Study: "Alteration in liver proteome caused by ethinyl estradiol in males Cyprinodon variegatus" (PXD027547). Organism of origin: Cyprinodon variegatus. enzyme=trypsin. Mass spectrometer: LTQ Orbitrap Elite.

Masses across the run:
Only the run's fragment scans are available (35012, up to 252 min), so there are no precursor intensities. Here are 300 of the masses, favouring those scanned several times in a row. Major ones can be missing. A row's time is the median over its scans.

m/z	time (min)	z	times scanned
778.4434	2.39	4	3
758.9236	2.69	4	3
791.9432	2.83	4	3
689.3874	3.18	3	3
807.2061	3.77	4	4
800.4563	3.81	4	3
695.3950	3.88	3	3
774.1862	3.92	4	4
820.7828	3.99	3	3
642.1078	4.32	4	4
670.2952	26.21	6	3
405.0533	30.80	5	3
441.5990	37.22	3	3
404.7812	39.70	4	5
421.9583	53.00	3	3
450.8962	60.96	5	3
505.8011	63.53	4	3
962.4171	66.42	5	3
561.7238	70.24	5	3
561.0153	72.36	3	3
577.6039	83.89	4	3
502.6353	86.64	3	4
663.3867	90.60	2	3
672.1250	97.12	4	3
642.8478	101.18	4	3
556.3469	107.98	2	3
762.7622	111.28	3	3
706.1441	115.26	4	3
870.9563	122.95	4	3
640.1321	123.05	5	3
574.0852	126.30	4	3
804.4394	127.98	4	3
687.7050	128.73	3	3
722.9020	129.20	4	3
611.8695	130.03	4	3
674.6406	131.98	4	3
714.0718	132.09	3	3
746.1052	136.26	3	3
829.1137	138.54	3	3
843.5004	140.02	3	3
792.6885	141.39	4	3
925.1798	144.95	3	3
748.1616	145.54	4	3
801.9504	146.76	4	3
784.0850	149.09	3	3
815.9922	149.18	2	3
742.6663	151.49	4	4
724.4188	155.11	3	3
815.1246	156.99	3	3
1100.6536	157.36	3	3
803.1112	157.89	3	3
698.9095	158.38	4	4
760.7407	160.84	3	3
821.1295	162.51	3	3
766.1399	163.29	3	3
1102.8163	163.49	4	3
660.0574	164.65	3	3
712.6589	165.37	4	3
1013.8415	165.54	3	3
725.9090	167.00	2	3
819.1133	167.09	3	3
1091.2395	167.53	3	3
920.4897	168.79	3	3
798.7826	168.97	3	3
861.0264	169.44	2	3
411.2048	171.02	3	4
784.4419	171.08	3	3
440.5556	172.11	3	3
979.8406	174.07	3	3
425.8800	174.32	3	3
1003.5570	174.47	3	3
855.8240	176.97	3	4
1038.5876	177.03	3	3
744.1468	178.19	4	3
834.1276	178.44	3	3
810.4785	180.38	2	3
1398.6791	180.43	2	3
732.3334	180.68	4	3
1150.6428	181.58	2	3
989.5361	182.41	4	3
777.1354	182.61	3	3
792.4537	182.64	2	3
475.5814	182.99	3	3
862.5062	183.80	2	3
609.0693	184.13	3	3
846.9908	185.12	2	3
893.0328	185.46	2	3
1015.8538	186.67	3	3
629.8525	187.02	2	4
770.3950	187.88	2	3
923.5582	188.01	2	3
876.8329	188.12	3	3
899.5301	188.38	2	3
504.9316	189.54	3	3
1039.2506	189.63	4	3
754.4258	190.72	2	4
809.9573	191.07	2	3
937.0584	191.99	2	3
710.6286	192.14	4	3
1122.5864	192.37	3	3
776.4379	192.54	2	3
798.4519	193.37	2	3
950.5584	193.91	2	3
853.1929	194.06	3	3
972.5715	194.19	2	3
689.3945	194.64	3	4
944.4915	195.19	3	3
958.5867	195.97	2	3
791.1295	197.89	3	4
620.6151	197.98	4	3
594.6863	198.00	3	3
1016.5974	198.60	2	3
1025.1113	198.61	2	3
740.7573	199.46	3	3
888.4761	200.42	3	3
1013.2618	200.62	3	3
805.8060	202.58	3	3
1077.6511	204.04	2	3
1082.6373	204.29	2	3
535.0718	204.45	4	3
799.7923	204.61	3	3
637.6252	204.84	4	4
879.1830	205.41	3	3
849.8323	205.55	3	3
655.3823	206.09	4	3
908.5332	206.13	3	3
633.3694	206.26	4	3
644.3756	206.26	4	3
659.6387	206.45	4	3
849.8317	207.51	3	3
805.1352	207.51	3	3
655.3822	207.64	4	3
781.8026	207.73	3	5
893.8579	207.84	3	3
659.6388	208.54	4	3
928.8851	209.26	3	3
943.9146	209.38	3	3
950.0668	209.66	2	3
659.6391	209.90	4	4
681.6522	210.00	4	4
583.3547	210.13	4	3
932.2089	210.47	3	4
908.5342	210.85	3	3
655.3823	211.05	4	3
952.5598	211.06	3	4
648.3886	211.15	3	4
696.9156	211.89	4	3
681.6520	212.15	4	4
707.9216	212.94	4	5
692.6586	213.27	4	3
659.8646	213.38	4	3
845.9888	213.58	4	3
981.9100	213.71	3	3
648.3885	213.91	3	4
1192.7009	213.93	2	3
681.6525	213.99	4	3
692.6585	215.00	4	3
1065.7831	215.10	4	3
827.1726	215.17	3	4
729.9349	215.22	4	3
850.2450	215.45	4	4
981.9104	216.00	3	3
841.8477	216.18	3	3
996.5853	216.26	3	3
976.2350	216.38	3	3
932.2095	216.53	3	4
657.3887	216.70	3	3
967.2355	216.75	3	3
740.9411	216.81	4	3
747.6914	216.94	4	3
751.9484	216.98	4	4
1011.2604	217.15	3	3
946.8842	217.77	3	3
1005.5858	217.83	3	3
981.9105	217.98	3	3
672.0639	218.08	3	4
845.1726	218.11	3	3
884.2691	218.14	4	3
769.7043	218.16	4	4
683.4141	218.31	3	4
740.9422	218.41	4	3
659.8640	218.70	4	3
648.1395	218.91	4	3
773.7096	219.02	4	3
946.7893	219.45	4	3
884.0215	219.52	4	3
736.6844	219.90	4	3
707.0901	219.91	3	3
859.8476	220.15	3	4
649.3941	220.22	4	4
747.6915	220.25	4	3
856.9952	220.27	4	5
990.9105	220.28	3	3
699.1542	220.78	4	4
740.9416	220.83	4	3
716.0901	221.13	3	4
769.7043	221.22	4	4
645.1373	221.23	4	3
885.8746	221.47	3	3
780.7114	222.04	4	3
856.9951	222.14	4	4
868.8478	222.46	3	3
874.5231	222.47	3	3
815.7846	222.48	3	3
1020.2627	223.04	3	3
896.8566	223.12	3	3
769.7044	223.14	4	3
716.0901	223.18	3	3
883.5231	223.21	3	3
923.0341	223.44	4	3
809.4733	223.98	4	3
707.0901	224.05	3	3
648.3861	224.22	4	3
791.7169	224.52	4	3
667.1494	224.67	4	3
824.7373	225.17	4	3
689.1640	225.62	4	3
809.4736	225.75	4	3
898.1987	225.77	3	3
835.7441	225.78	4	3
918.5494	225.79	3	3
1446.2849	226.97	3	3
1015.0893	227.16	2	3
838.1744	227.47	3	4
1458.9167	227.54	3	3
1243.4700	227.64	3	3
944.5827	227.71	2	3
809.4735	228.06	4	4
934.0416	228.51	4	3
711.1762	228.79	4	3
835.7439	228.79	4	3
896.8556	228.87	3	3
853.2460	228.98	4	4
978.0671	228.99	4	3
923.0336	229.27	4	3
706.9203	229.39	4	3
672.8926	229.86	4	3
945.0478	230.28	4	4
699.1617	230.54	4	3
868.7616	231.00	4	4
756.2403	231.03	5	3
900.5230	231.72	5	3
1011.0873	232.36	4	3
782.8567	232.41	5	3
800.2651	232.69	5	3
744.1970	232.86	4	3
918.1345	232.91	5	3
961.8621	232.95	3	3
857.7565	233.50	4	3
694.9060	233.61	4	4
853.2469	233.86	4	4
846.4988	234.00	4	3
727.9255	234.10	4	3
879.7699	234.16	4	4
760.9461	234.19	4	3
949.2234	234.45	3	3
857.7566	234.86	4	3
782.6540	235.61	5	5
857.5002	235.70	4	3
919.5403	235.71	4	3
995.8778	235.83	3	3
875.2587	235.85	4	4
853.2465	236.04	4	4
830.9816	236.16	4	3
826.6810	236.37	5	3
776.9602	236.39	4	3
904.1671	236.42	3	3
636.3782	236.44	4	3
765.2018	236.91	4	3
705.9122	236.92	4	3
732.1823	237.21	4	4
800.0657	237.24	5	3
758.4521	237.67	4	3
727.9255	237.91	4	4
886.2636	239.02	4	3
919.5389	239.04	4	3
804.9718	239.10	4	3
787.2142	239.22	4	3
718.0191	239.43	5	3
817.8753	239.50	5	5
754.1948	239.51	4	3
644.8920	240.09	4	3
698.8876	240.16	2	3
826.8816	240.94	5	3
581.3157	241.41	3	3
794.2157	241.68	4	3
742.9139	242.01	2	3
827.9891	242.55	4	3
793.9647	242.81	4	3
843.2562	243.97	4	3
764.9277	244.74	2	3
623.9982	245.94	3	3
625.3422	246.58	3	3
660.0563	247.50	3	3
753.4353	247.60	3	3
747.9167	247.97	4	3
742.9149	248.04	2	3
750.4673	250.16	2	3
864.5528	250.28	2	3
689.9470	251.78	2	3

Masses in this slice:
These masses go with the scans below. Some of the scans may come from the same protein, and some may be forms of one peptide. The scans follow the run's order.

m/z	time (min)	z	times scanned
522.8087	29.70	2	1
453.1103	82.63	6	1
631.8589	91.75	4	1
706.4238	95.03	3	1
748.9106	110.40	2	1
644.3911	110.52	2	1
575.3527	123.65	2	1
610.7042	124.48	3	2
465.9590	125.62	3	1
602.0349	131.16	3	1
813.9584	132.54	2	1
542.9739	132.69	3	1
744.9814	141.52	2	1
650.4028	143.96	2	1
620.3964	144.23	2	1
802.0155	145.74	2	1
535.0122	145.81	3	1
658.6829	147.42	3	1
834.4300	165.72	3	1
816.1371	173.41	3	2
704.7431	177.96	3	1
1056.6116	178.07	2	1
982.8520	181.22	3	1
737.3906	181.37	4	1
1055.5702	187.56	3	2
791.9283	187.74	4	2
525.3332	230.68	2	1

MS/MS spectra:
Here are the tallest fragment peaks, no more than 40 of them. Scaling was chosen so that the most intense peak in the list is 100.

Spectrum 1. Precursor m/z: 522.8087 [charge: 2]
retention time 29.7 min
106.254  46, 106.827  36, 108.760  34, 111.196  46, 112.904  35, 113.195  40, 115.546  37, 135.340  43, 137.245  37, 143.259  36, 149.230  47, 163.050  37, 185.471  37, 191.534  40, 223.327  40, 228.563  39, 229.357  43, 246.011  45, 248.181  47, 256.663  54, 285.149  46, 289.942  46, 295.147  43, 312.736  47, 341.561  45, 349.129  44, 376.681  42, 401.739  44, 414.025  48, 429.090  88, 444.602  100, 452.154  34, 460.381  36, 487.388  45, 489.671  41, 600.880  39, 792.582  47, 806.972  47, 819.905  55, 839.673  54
Sequence: unknown

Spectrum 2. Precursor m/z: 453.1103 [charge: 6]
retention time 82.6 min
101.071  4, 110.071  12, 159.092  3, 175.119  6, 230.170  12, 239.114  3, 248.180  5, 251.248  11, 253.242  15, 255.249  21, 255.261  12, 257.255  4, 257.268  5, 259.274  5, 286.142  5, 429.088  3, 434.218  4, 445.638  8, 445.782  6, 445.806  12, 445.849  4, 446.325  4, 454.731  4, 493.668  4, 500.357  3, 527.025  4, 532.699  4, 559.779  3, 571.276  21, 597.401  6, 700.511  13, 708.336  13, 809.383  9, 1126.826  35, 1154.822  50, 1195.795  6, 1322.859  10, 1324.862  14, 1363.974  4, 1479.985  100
Sequence: [TMT6plex]-LK[TMT6plex]PK[TMT6plex]PIDVQVVTHHMQR (prob. 0.99)
From: Actin related protein 3 (ACTR3, A0A3Q2DVQ8)
Peak assignments: b(7) (1479.985), b(4) (1154.822), a(4) (1126.826), y(4) (571.276), y(5) (708.336), b(2) (700.511), imm(H) (110.071), whole tag (230.170), y(6) (809.383), y(1) (175.119), y(4)^2+ (286.142), imm(Q) (101.071), y(3) (434.218), b(8)^3+ (527.025), y(7)^2+ (454.731), internal-TH (239.114), y(9)-17^2+ (559.779)

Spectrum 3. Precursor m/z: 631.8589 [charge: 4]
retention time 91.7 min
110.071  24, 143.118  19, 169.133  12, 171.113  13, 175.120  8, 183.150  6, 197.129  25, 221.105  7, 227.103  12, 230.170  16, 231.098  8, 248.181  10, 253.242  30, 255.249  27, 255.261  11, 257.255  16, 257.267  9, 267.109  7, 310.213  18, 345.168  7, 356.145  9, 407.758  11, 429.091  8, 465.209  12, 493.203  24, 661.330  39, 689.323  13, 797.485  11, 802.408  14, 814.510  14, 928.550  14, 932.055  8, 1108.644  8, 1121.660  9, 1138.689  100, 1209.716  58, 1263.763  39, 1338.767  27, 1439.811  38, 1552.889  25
Sequence: VAPEEHPVLLTEAPLNPK[TMT6plex]ANR (prob. 0.90)
From: Actin gamma 1 (ACTG1, A0A3Q2CCN4)
Peak assignments: y(8) (1138.689), y(9) (1209.716), y(11) (1439.811), y(10) (1338.767), y(12) (1552.889), internal-PV (197.129), internal-PEEH (493.203), imm(H) (110.071), a(2) (143.118), internal-PVL (310.213), whole tag (230.170), y(6) (928.550), y(5) (814.510), internal-PEEHPV (689.323), b(2) (171.113), internal-PV-28 (169.133), internal-PE (227.103), y(5)-17 (797.485), y(5)^2+ (407.758), internal-PEE (356.145), y(8)-17 (1121.660), y(1) (175.120), internal-TE (231.098), internal-EH (267.109)

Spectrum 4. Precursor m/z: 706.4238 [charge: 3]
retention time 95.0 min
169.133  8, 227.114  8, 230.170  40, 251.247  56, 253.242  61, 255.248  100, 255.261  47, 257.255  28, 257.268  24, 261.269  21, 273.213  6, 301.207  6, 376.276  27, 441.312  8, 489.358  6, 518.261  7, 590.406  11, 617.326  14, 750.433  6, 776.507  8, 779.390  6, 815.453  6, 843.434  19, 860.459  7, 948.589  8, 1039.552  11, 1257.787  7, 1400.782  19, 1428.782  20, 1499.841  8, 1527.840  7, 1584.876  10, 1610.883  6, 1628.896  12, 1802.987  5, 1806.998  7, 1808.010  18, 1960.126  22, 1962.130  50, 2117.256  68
Sequence: [TMT6plex]-AC[Carbamidomethyl]GVSRPVIATSVTIK[TMT6plex] (prob. 0.99)
From: NHP2-like protein 1 (A0A3Q2GND0)
Peak assignments: parent (2117.256), whole tag (230.170), y(1) (376.276), b(12) (1428.782), a(12) (1400.782), b(6)-17 (843.434), b(4) (617.326), b(14) (1628.896), b(8)-17 (1039.552), y(3) (590.406), y(5) (776.507), y(7) (948.589), b(13) (1527.840), b(6) (860.459), y(10) (1257.787), b(3) (518.261), b(1) (301.207), a(1) (273.213), b(14)-18 (1610.883), y(2) (489.358)

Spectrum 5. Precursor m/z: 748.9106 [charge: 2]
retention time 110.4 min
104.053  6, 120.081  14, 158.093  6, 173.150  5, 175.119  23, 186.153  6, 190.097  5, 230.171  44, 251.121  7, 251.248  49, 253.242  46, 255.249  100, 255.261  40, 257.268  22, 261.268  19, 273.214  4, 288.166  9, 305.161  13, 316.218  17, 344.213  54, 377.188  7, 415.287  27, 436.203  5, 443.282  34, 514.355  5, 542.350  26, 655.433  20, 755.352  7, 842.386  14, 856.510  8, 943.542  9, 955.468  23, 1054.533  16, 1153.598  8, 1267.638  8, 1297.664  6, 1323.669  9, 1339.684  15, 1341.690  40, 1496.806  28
Sequence: [TMT6plex]-NVVLSGGSTMFR (prob. 0.99)
From: Actin related protein 3 (ACTR3, A0A3Q2DVQ8)
Peak assignments: b(1) (344.213), whole tag (230.171), b(2) (443.282), parent (1496.806), a(2) (415.287), b(3) (542.350), y(1) (175.119), y(9) (955.468), b(4) (655.433), a(1) (316.218), y(10) (1054.533), imm(F) (120.081), y(8) (842.386), y(2)-17 (305.161), b(8) (943.542), b(7) (856.510), y(11) (1153.598), y(7) (755.352), imm(M) (104.053), y(1)-17 (158.093), y(3)-17 (436.203), a(3) (514.355)

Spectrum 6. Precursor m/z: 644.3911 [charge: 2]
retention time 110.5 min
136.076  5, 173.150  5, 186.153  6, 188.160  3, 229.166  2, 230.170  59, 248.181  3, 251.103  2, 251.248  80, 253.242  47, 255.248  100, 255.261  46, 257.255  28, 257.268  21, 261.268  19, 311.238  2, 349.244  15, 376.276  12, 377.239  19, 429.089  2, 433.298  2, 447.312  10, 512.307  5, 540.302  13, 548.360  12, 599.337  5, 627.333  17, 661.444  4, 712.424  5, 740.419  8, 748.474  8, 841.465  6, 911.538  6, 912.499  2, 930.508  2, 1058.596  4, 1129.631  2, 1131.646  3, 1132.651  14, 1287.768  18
Sequence: [TMT6plex]-FYSLTAK[TMT6plex] (prob. 0.99)
From: Glutathione peroxidase (A0A3Q2C6F1)
Peak assignments: whole tag (230.170), b(1) (377.239), parent (1287.768), b(3) (627.333), a(1) (349.244), b(2) (540.302), y(1) (376.276), y(3) (548.360), y(2) (447.312), b(4) (740.419), y(5) (748.474), y(6) (911.538), b(5) (841.465), a(2) (512.307), imm(Y) (136.076), a(4) (712.424), a(3) (599.337), y(4) (661.444), b(6) (912.499)

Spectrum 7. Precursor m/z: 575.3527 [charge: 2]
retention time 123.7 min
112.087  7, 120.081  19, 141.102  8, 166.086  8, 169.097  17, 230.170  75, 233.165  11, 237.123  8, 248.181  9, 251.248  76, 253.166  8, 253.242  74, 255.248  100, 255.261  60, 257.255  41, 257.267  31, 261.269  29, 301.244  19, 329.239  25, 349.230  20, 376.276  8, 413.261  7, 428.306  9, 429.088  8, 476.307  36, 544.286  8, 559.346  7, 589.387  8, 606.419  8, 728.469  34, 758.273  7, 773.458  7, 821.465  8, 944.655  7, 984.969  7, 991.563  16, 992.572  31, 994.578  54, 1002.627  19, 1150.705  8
Sequence: [TMT6plex]-VFIRPAAF (prob. 0.75)
From: Fibrinogen C-terminal domain-containing protein (A0A3Q2G4U8), if the peptide is right
Peak assignments: whole tag (230.170), b(2) (476.307), b(4)-17 (728.469), b(1) (329.239), imm(F) (120.081), a(1) (301.244), b(3) (589.387), y(7) (821.465), y(1) (166.086), y(5)-17 (544.286), y(2) (237.123), b(5)-17^2+ (413.261), imm(R-17) (112.087)

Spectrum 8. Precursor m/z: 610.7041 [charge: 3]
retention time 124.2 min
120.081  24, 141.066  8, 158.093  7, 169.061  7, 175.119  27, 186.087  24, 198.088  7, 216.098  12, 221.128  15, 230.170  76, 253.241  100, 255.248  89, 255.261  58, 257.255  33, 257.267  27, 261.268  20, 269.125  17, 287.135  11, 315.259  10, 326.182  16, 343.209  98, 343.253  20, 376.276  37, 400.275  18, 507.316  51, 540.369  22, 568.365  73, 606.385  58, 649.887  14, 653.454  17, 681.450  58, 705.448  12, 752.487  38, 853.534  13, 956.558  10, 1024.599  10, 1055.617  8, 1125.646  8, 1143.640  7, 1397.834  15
Sequence: [TMT6plex]-LGPALATGNTVVMK[TMT6plex] (prob. 0.99)
From: aldehyde dehydrogenase (NAD(+)) (A0A3Q2D3U8)
Peak assignments: whole tag (230.170), b(4) (568.365), b(5) (681.450), y(3) (606.385), y(2) (507.316), b(6) (752.487), y(1) (376.276), a(4) (540.369), b(1) (343.253), b(2) (400.275), a(5) (653.454), b(7) (853.534), y(4) (705.448), a(1) (315.259), b(9) (1024.599), b(10) (1125.646)

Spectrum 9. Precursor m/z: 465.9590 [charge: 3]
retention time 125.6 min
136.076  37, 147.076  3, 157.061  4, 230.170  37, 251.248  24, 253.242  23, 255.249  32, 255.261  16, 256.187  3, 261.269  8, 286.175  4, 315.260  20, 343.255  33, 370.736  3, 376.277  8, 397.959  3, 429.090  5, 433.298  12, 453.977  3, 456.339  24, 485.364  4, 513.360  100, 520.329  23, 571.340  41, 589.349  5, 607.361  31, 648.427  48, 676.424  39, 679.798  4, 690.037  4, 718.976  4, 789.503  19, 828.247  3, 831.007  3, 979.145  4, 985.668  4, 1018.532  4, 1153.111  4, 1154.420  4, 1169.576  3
Sequence: [TMT6plex]-ILGYISSGK[TMT6plex] (prob. 0.99)
From: aldehyde dehydrogenase (NAD(+)) (A0A3Q2D3U8)
Peak assignments: b(3) (513.360), a(4) (648.427), b(4) (676.424), whole tag (230.170), imm(Y) (136.076), b(1) (343.255), y(4) (607.361), b(2) (456.339), y(3) (520.329), a(1) (315.260), b(5) (789.503), y(2) (433.298), y(1) (376.277), y(4)-18 (589.349), a(3) (485.364)

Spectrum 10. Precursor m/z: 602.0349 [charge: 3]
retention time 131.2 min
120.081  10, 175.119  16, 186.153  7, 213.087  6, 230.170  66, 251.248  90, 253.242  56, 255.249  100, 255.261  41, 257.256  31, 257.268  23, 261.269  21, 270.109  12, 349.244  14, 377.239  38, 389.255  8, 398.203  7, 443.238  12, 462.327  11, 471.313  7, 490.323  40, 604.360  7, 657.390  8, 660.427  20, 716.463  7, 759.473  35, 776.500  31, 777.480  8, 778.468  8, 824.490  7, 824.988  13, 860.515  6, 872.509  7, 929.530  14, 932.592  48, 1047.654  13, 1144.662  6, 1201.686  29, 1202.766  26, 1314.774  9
Sequence: [TMT6plex]-FLIGPDGVPFK[TMT6plex]R (prob. 0.99)
From: Glutathione peroxidase (A0A3Q2C6F1)
Peak assignments: whole tag (230.170), y(6) (932.592), b(2) (490.323), b(1) (377.239), y(4)-17 (759.473), y(4) (776.500), y(9) (1201.686), b(4) (660.427), y(1) (175.119), b(7) (929.530), a(1) (349.244), internal-GPD (270.109), a(2) (462.327), imm(F) (120.081), y(10) (1314.774), b(6) (872.509), y(8) (1144.662)

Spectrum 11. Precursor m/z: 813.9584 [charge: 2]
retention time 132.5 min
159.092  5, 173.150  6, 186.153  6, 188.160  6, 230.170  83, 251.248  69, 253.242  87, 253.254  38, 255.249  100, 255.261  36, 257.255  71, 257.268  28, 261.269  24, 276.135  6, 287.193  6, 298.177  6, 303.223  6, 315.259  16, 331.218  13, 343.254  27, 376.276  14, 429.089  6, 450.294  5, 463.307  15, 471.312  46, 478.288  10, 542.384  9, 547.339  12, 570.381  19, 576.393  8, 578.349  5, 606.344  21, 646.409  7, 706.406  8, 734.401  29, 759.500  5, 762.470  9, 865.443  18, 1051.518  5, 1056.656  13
Sequence: [TMT6plex]-TFQQMWISK[TMT6plex] (prob. 0.99)
From: Actin gamma 1 (ACTG1, A0A3Q2CCN4)
Peak assignments: whole tag (230.170), b(4) (734.401), b(3) (606.344), b(5) (865.443), y(2) (463.307), y(1) (376.276), b(1) (331.218), b(2) (478.288), y(4) (762.470), y(3) (576.393), a(4) (706.406), a(1) (303.223), imm(W) (159.092), b(6) (1051.518), a(3) (578.349), a(2) (450.294)

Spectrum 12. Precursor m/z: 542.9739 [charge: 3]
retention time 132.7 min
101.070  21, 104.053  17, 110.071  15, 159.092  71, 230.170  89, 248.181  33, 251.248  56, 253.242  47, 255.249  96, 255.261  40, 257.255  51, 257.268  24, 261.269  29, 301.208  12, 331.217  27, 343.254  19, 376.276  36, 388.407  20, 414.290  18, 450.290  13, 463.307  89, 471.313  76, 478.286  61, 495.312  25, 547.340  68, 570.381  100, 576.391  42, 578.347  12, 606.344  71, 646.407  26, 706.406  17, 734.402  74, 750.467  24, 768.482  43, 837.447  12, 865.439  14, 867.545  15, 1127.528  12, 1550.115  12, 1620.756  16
Same neutral mass as scan 11, at another charge and at about the same time. The peaks in common include scan 11's b(1), b(2), b(3), b(4), b(5), y(1), y(2) and y(3).
Sequence: [TMT6plex]-TFQQMWISK[TMT6plex] (prob. 0.99)
From: Actin gamma 1 (ACTG1, A0A3Q2CCN4)
Peak assignments: y(2) (463.307), whole tag (230.170), b(4) (734.402), imm(W) (159.092), b(3) (606.344), b(2) (478.286), y(3) (576.391), y(1) (376.276), b(1) (331.217), imm(Q) (101.070), imm(M) (104.053), a(4) (706.406), b(5) (865.439), a(2) (450.290), a(5) (837.447), a(3) (578.347)

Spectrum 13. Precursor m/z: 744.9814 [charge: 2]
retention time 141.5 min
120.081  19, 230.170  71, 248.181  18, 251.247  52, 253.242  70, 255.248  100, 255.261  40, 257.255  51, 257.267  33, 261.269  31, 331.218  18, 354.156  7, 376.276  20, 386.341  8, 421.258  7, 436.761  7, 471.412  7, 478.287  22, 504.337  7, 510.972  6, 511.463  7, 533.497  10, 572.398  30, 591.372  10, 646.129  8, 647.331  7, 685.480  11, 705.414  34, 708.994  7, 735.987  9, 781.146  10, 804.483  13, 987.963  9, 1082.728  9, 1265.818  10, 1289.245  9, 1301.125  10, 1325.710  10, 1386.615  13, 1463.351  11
Sequence: [TMT6plex]-TFINVLPVK[TMT6plex] (prob. 0.99)
From: Large ribosomal subunit protein bL27m (A0A3Q2FWC0)
Peak assignments: whole tag (230.170), b(4) (705.414), y(3) (572.398), b(2) (478.287), y(1) (376.276), imm(F) (120.081), b(1) (331.218), b(5) (804.483), y(4) (685.480), b(3) (591.372)

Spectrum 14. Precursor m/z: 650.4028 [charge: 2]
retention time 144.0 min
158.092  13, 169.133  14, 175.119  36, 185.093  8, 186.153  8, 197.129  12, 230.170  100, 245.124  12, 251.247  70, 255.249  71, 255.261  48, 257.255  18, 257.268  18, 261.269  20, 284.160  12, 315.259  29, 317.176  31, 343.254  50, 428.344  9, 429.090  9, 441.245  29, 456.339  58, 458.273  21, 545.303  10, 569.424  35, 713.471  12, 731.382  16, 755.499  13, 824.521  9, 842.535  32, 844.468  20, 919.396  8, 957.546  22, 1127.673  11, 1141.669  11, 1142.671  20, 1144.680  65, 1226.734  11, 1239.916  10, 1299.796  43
Sequence: [TMT6plex]-LIIWSPVSR (prob. 0.99)
From: Glutathione peroxidase (A0A3Q2C6F1)
Peak assignments: whole tag (230.170), b(2) (456.339), b(1) (343.254), parent (1299.796), y(1) (175.119), b(3) (569.424), b(5) (842.535), a(1) (315.259), y(4)-17 (441.245), y(8) (957.546), y(4) (458.273), y(7) (844.468), y(6) (731.382), b(4) (755.499), y(1)-17 (158.092), y(2)-17 (245.124), internal-SPV (284.160), y(5) (545.303), b(5)-18 (824.521), a(2) (428.344)

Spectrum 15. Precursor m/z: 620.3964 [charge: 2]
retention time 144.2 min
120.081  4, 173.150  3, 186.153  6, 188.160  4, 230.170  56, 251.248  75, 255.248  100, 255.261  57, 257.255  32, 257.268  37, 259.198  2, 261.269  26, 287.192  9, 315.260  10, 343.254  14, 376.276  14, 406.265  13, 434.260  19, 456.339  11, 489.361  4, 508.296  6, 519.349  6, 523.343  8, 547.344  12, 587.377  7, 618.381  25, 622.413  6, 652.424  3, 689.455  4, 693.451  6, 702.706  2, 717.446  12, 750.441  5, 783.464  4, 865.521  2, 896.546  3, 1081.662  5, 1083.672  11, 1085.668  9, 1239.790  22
Sequence: [TMT6plex]-GFLAVFK[TMT6plex] (prob. 0.99)
From: NIF3-like protein 1 (A0A3Q2CFW1)
Peak assignments: whole tag (230.170), b(4) (618.381), parent (1239.790), b(2) (434.260), y(1) (376.276), a(2) (406.265), b(3) (547.344), b(5) (717.446), b(1) (287.192), y(2) (523.343), a(3) (519.349), y(3) (622.413), y(4) (693.451), imm(F) (120.081), a(5) (689.455), a(1) (259.198)

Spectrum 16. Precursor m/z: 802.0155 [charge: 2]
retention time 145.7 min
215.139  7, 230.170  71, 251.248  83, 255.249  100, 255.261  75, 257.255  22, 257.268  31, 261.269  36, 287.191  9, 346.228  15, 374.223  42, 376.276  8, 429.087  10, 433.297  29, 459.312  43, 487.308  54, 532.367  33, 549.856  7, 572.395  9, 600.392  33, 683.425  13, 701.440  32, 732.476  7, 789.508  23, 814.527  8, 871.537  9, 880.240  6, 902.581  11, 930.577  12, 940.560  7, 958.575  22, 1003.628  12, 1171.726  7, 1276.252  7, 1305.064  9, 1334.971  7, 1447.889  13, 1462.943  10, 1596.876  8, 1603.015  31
Sequence: [TMT6plex]-GSIITLGSIVGK[TMT6plex] (prob. 0.99)
From: (3R)-3-hydroxyacyl-CoA dehydrogenase (A0A3Q2DX94)
Peak assignments: whole tag (230.170), b(3) (487.308), a(3) (459.312), b(2) (374.223), b(4) (600.392), y(3) (532.367), b(5) (701.440), parent (1603.015), y(2) (433.297), y(6) (789.508), b(8) (958.575), a(2) (346.228), b(5)-18 (683.425), a(8) (930.577), y(8) (1003.628), y(7) (902.581), b(1) (287.191), a(4) (572.395), b(7) (871.537), b(6) (814.527), y(1) (376.276), y(9)-18^2+ (549.856), b(8)-18 (940.560), y(5) (732.476), internal-IT (215.139)

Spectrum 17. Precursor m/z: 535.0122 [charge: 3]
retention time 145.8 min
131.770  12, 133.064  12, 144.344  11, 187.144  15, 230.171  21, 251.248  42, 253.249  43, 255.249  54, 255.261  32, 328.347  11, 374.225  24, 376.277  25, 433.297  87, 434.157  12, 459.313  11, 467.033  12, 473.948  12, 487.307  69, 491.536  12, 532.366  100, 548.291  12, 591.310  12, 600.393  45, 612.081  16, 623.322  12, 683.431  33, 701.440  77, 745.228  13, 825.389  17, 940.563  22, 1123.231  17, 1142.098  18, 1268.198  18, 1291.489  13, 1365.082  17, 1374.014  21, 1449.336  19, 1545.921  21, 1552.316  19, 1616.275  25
The same neutral mass as scan 16, in a different charge state and at about the same time. Recurring here: that scan's b(2), b(3), b(4), b(5), y(1), y(2) and y(3).
Sequence: [TMT6plex]-GSIITLGSIVGK[TMT6plex] (prob. 0.99)
From: (3R)-3-hydroxyacyl-CoA dehydrogenase (A0A3Q2DX94)
Peak assignments: y(3) (532.366), y(2) (433.297), b(5) (701.440), b(3) (487.307), b(4) (600.393), b(5)-18 (683.431), y(1) (376.277), b(2) (374.225), b(8)-18 (940.563), whole tag (230.171), a(3) (459.313)

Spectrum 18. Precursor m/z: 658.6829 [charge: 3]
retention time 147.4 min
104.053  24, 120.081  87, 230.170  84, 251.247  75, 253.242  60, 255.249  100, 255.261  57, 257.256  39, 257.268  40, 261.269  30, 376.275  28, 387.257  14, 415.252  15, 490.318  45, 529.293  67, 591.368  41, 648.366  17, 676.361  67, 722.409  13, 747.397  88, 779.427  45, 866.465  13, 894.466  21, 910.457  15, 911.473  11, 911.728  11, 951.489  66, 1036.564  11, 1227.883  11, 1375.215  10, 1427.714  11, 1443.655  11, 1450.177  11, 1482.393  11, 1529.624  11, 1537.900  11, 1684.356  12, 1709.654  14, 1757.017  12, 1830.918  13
Sequence: [TMT6plex]-GQNFAFGIMGMTNK[TMT6plex] (prob. 0.99)
From: Cold shock domain-containing protein E1 (A0A3Q2C723)
Peak assignments: b(5) (747.397), imm(F) (120.081), whole tag (230.170), b(3) (529.293), b(4) (676.361), b(7) (951.489), y(5) (779.427), y(2) (490.318), y(3) (591.368), y(1) (376.275), imm(M) (104.053), b(6) (894.466), a(4) (648.366), b(2) (415.252), a(2) (387.257), y(4) (722.409)

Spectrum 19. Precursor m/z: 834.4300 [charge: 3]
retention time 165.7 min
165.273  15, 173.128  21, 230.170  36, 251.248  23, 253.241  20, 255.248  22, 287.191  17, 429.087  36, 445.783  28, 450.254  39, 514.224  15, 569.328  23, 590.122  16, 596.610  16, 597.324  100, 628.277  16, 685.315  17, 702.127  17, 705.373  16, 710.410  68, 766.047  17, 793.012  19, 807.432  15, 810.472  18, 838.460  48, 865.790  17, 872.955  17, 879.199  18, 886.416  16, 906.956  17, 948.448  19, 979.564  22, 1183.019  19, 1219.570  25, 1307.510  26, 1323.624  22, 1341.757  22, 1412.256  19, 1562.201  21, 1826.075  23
Sequence: [TMT6plex]-GYFIQPTVFGDVQDNMTIAR (prob. 0.90)
From: aldehyde dehydrogenase (NAD(+)) (A0A3Q2D3U8)
Peak assignments: b(3) (597.324), b(4) (710.410), b(5) (838.460), b(2) (450.254), whole tag (230.170), y(11) (1219.570), a(3) (569.328), y(8) (948.448), a(5) (810.472), b(1) (287.191), y(6) (705.373)

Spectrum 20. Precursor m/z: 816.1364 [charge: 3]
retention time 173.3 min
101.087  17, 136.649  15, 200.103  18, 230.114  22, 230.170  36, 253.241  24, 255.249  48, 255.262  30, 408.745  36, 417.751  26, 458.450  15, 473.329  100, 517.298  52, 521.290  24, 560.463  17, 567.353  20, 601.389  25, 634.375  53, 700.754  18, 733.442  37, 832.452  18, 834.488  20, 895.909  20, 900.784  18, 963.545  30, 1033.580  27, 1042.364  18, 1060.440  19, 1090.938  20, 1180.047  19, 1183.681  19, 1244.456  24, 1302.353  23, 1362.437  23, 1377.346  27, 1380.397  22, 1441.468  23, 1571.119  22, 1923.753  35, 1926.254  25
Sequence: [TMT6plex]-GSFLVTQAVAQALVAC[Carbamidomethyl]GAPK[TMT6plex] (prob. 0.90)
From: (3R)-3-hydroxyacyl-CoA dehydrogenase (A0A3Q2DX94)
Peak assignments: y(2) (473.329), b(4) (634.375), b(5) (733.442), whole tag (230.170), y(17)^2+ (963.545), b(8) (1033.580), y(4) (601.389), b(3) (521.290), b(6) (834.488), y(6) (832.452)

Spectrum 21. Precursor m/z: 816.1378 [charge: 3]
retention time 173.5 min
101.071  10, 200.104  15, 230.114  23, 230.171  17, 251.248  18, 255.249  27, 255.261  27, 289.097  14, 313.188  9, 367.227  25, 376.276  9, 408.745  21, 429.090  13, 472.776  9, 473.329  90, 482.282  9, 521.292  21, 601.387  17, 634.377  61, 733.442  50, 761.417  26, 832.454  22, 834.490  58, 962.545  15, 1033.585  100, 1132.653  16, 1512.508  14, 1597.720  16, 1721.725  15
The same precursor as scan 20 and at about the same time. Shared peaks include that scan's b(3), b(4), b(5), b(6), b(8), y(2), y(4) and y(6).
Sequence: [TMT6plex]-GSFLVTQAVAQALVAC[Carbamidomethyl]GAPK[TMT6plex] (prob. 0.99)
From: (3R)-3-hydroxyacyl-CoA dehydrogenase (A0A3Q2DX94)
Peak assignments: b(8) (1033.585), y(2) (473.329), b(4) (634.377), b(6) (834.490), b(5) (733.442), y(5) (761.417), internal-TQ (230.114), y(6) (832.454), b(3) (521.292), y(4) (601.387), whole tag (230.171), b(9) (1132.653), internal-QA (200.104), b(7) (962.545), internal-AC[Carbamidomethyl]G (289.097), imm(Q) (101.071), internal-QAL (313.188), y(1) (376.276)

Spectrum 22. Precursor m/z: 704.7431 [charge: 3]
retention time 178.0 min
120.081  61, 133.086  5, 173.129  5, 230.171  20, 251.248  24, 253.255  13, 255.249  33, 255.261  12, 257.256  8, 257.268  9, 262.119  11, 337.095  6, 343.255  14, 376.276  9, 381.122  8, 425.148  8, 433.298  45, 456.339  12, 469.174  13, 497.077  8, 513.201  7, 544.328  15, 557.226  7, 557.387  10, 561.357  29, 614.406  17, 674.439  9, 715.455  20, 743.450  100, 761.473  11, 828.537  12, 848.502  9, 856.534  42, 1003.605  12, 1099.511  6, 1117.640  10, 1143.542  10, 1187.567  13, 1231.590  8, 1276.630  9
Sequence: [TMT6plex]-LLTGEIFNFSSLQGK[TMT6plex] (prob. 0.99)
From: Glutathione peroxidase (A0A3Q2C6F1)
Peak assignments: b(5) (743.450), imm(F) (120.081), y(2) (433.298), b(6) (856.534), y(3) (561.357), a(5) (715.455), whole tag (230.171), b(4) (614.406), y(3)-17 (544.328), b(1) (343.255), b(7) (1003.605), a(6) (828.537), b(2) (456.339), y(5) (761.473), internal-FN (262.119), b(3) (557.387), b(8) (1117.640), y(4) (674.439), y(1) (376.276), y(6) (848.502)

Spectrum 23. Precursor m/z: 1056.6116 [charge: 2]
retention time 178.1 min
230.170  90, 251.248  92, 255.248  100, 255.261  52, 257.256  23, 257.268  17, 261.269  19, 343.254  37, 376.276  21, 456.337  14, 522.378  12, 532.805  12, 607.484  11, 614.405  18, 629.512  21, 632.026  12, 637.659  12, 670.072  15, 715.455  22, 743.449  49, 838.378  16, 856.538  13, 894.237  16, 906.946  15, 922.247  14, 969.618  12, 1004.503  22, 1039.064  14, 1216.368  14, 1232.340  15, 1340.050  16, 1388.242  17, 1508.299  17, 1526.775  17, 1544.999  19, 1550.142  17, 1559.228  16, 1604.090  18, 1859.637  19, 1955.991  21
The same neutral mass as scan 22, at another charge and at about the same time. Shared peaks include scan 22's b(1), b(2), b(4), b(5), b(6) and y(1).
Sequence: [TMT6plex]-LLTGEIFNFSSLQGK[TMT6plex] (prob. 0.90)
From: Glutathione peroxidase (A0A3Q2C6F1)
Peak assignments: whole tag (230.170), b(5) (743.449), b(1) (343.254), a(5) (715.455), y(1) (376.276), b(4) (614.405), b(2) (456.337), b(6) (856.538)

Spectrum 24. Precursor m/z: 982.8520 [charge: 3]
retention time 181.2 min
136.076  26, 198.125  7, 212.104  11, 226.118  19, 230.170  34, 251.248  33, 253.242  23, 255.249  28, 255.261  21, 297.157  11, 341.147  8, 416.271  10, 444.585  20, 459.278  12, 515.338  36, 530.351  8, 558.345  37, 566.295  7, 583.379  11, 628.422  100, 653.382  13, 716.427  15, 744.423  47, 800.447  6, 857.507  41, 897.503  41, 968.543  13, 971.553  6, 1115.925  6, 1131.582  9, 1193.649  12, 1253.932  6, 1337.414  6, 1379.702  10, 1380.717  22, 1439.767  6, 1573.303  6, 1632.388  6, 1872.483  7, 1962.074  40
Sequence: [TMT6plex]-AGTVWINC[Carbamidomethyl]YNVFVPQAPFGGYK[TMT6plex] (prob. 0.99)
From: aldehyde dehydrogenase (NAD(+)) (A0A3Q2D3U8)
Peak assignments: b(5) (744.423), y(6) (897.503), b(6) (857.507), b(4) (558.345), whole tag (230.170), imm(Y) (136.076), a(5) (716.427), y(4) (653.382), y(7) (968.543), y(9) (1193.649), b(3) (459.278), internal-PQA (297.157), b(8) (1131.582), a(4) (530.351), y(5) (800.447), b(7) (971.553)

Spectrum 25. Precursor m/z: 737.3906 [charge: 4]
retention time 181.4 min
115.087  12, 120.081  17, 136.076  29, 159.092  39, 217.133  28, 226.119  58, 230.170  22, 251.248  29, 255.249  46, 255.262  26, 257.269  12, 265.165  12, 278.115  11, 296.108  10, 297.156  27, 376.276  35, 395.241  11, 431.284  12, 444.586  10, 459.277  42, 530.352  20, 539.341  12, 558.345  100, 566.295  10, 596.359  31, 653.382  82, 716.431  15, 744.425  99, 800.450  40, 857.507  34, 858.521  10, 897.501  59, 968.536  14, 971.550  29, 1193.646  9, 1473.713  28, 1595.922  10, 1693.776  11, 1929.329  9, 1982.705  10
Same neutral mass as scan 24, at another charge and at about the same time. The peaks in common include that scan's b(5), b(6), b(7), y(4), y(5), y(6), y(7) and y(9).
Sequence: [TMT6plex]-AGTVWINC[Carbamidomethyl]YNVFVPQAPFGGYK[TMT6plex] (prob. 0.99)
From: aldehyde dehydrogenase (NAD(+)) (A0A3Q2D3U8)
Peak assignments: b(4) (558.345), b(5) (744.425), y(4) (653.382), y(6) (897.501), internal-PQ (226.119), b(3) (459.277), y(5) (800.450), imm(W) (159.092), y(1) (376.276), b(6) (857.507), y(3) (596.359), imm(Y) (136.076), b(7) (971.550), internal-PQA (297.156), whole tag (230.170), a(4) (530.352), imm(F) (120.081), a(5) (716.431), y(7) (968.536), y(2) (539.341), a(3) (431.284), internal-YN (278.115), y(9) (1193.646)

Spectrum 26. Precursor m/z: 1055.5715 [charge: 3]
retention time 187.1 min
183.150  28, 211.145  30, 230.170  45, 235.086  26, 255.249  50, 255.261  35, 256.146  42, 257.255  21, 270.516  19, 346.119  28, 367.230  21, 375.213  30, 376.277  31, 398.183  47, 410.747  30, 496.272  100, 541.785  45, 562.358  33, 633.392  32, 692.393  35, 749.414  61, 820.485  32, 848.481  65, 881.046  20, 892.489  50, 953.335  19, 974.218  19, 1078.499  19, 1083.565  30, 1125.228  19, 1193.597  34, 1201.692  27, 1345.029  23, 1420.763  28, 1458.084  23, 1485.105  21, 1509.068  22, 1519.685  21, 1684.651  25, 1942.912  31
Sequence: [TMT6plex]-HEPVGVC[Carbamidomethyl]GQIIPWNFPLVMQAWK[TMT6plex] (prob. 0.99)
From: aldehyde dehydrogenase (NAD(+)) (A0A3Q2D3U8)
Peak assignments: b(2) (496.272), b(6) (848.481), b(5) (749.414), y(5) (892.489), internal-PWN (398.183), whole tag (230.170), b(4) (692.393), b(9) (1193.597), y(2) (562.358), y(3) (633.392), a(6) (820.485), y(1) (376.277), b(5)^2+ (375.213), internal-C[Carbamidomethyl]GQ (346.119), y(8) (1201.692), b(1) (367.230)

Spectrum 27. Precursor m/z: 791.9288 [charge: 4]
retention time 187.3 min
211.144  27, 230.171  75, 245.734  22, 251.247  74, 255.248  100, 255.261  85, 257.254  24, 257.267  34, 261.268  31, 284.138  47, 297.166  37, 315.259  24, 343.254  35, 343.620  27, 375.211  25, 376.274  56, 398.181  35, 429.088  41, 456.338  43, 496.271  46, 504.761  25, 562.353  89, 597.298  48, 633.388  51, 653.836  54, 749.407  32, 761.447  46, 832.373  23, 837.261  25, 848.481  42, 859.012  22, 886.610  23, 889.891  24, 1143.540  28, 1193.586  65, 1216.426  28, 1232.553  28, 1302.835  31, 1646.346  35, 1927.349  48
The same neutral mass as scan 26, at another charge and at about the same time. The peaks in common include scan 26's b(2), b(5), b(5)^2+, b(6), b(9), y(1), y(2) and y(3).
Sequence: [TMT6plex]-HEPVGVC[Carbamidomethyl]GQIIPWNFPLVMQAWK[TMT6plex] (prob. 0.99)
From: aldehyde dehydrogenase (NAD(+)) (A0A3Q2D3U8)
Peak assignments: y(2) (562.353), whole tag (230.171), b(9) (1193.586), y(1) (376.274), b(10)^2+ (653.836), y(3) (633.388), b(9)^2+ (597.298), b(2) (496.271), y(4) (761.447), b(6) (848.481), b(3)^2+ (297.166), internal-PWN (398.181), b(5) (749.407), b(7)^2+ (504.761), b(5)^2+ (375.211)

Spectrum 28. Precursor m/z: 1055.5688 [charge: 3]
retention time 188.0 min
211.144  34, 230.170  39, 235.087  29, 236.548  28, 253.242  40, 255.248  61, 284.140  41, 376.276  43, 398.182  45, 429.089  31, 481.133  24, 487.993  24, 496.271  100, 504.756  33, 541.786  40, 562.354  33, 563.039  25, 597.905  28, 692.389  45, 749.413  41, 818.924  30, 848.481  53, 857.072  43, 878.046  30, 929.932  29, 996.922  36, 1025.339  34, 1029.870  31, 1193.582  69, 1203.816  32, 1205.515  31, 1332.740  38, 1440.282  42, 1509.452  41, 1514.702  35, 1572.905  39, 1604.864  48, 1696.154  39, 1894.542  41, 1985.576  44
The same neutral mass as scan 27, in a different charge state. Recurring here: that scan's b(2), b(5), b(6), b(7)^2+, b(9), y(1) and y(2).
Sequence: [TMT6plex]-HEPVGVC[Carbamidomethyl]GQIIPWNFPLVMQAWK[TMT6plex] (prob. 0.90)
From: aldehyde dehydrogenase (NAD(+)) (A0A3Q2D3U8)
Peak assignments: b(2) (496.271), b(9) (1193.582), b(6) (848.481), internal-PWN (398.182), b(4) (692.389), y(1) (376.276), b(5) (749.413), whole tag (230.170), b(7)^2+ (504.756), y(2) (562.354)

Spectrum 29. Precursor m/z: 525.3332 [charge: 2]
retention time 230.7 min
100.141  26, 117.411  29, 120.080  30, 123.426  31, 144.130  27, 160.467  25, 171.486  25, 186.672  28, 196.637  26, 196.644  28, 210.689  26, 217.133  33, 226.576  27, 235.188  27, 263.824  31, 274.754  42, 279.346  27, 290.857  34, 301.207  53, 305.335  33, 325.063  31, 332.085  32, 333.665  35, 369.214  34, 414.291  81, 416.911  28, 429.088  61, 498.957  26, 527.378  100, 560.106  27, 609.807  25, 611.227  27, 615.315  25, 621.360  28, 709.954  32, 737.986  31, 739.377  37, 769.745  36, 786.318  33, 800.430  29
Sequence: no peptide assigned

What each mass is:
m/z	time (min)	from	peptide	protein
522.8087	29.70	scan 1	unlabelled	-
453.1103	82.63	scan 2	[TMT6plex]-LK[TMT6plex]PK[TMT6plex]PIDVQVVTHHMQR	ACTR3
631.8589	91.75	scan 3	VAPEEHPVLLTEAPLNPK[TMT6plex]ANR	ACTG1
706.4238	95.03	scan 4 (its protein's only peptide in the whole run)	[TMT6plex]-AC[Carbamidomethyl]GVSRPVIATSVTIK[TMT6plex]	NHP2-like protein 1 (A0A3Q2GND0) (rests on one peptide)
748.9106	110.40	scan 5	[TMT6plex]-NVVLSGGSTMFR	ACTR3
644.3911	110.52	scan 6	[TMT6plex]-FYSLTAK[TMT6plex]	Glutathione peroxidase (A0A3Q2C6F1)
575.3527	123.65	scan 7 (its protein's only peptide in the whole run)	[TMT6plex]-VFIRPAAF (uncertain)	Fibrinogen C-terminal domain-containing protein (A0A3Q2G4U8), if the peptide is right (rests on one peptide)
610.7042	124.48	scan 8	[TMT6plex]-LGPALATGNTVVMK[TMT6plex]	aldehyde dehydrogenase (NAD(+)) (A0A3Q2D3U8)
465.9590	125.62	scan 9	[TMT6plex]-ILGYISSGK[TMT6plex]	aldehyde dehydrogenase (NAD(+)) (A0A3Q2D3U8)
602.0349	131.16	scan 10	[TMT6plex]-FLIGPDGVPFK[TMT6plex]R	Glutathione peroxidase (A0A3Q2C6F1)
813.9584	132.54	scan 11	[TMT6plex]-TFQQMWISK[TMT6plex]	ACTG1
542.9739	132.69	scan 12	[TMT6plex]-TFQQMWISK[TMT6plex]	ACTG1
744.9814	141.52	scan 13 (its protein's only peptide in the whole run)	[TMT6plex]-TFINVLPVK[TMT6plex]	Large ribosomal subunit protein bL27m (A0A3Q2FWC0) (rests on one peptide)
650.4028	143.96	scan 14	[TMT6plex]-LIIWSPVSR	Glutathione peroxidase (A0A3Q2C6F1)
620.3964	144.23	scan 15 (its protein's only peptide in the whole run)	[TMT6plex]-GFLAVFK[TMT6plex]	NIF3-like protein 1 (A0A3Q2CFW1) (rests on one peptide)
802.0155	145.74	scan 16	[TMT6plex]-GSIITLGSIVGK[TMT6plex]	(3R)-3-hydroxyacyl-CoA dehydrogenase (A0A3Q2DX94)
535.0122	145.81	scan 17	[TMT6plex]-GSIITLGSIVGK[TMT6plex]	(3R)-3-hydroxyacyl-CoA dehydrogenase (A0A3Q2DX94)
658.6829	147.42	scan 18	[TMT6plex]-GQNFAFGIMGMTNK[TMT6plex]	Cold shock domain-containing protein E1 (A0A3Q2C723)
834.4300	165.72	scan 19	[TMT6plex]-GYFIQPTVFGDVQDNMTIAR	aldehyde dehydrogenase (NAD(+)) (A0A3Q2D3U8)
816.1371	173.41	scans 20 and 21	[TMT6plex]-GSFLVTQAVAQALVAC[Carbamidomethyl]GAPK[TMT6plex]	(3R)-3-hydroxyacyl-CoA dehydrogenase (A0A3Q2DX94)
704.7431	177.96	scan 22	[TMT6plex]-LLTGEIFNFSSLQGK[TMT6plex]	Glutathione peroxidase (A0A3Q2C6F1)
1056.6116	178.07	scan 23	[TMT6plex]-LLTGEIFNFSSLQGK[TMT6plex]	Glutathione peroxidase (A0A3Q2C6F1)
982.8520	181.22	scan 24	[TMT6plex]-AGTVWINC[Carbamidomethyl]YNVFVPQAPFGGYK[TMT6plex]	aldehyde dehydrogenase (NAD(+)) (A0A3Q2D3U8)
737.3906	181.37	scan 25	[TMT6plex]-AGTVWINC[Carbamidomethyl]YNVFVPQAPFGGYK[TMT6plex]	aldehyde dehydrogenase (NAD(+)) (A0A3Q2D3U8)
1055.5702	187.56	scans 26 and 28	[TMT6plex]-HEPVGVC[Carbamidomethyl]GQIIPWNFPLVMQAWK[TMT6plex]	aldehyde dehydrogenase (NAD(+)) (A0A3Q2D3U8)
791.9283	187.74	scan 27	[TMT6plex]-HEPVGVC[Carbamidomethyl]GQIIPWNFPLVMQAWK[TMT6plex]	aldehyde dehydrogenase (NAD(+)) (A0A3Q2D3U8)
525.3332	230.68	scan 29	unlabelled	-

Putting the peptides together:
- Scans 2 and 5: 2 peptides of Actin related protein 3 (ACTR3, A0A3Q2DVQ8). These scans cover residues 318-329 and 358-374 of its 418 residues.
- Scans 3, 11 and 12: 2 peptides of Actin gamma 1 (ACTG1, A0A3Q2CCN4). These scans cover residues 96-116 and 351-359 of its 375 residues.
- Scans 6, 10, 14, 22 and 23: 4 peptides of Glutathione peroxidase (A0A3Q2C6F1). These scans cover residues 2-23, 133-141 and 151-162 of its 180 residues.
- Scans 8, 9, 19, 24, 25, 26, 27 and 28: 5 peptides of aldehyde dehydrogenase (NAD(+)) (A0A3Q2D3U8). These scans cover residues 173-209, 370-378, 395-414 and 465-486 of its 517 residues.
- Scans 16, 17, 20 and 21: 2 peptides of (3R)-3-hydroxyacyl-CoA dehydrogenase (A0A3Q2DX94). These scans cover residues 139-170 of its 272 residues.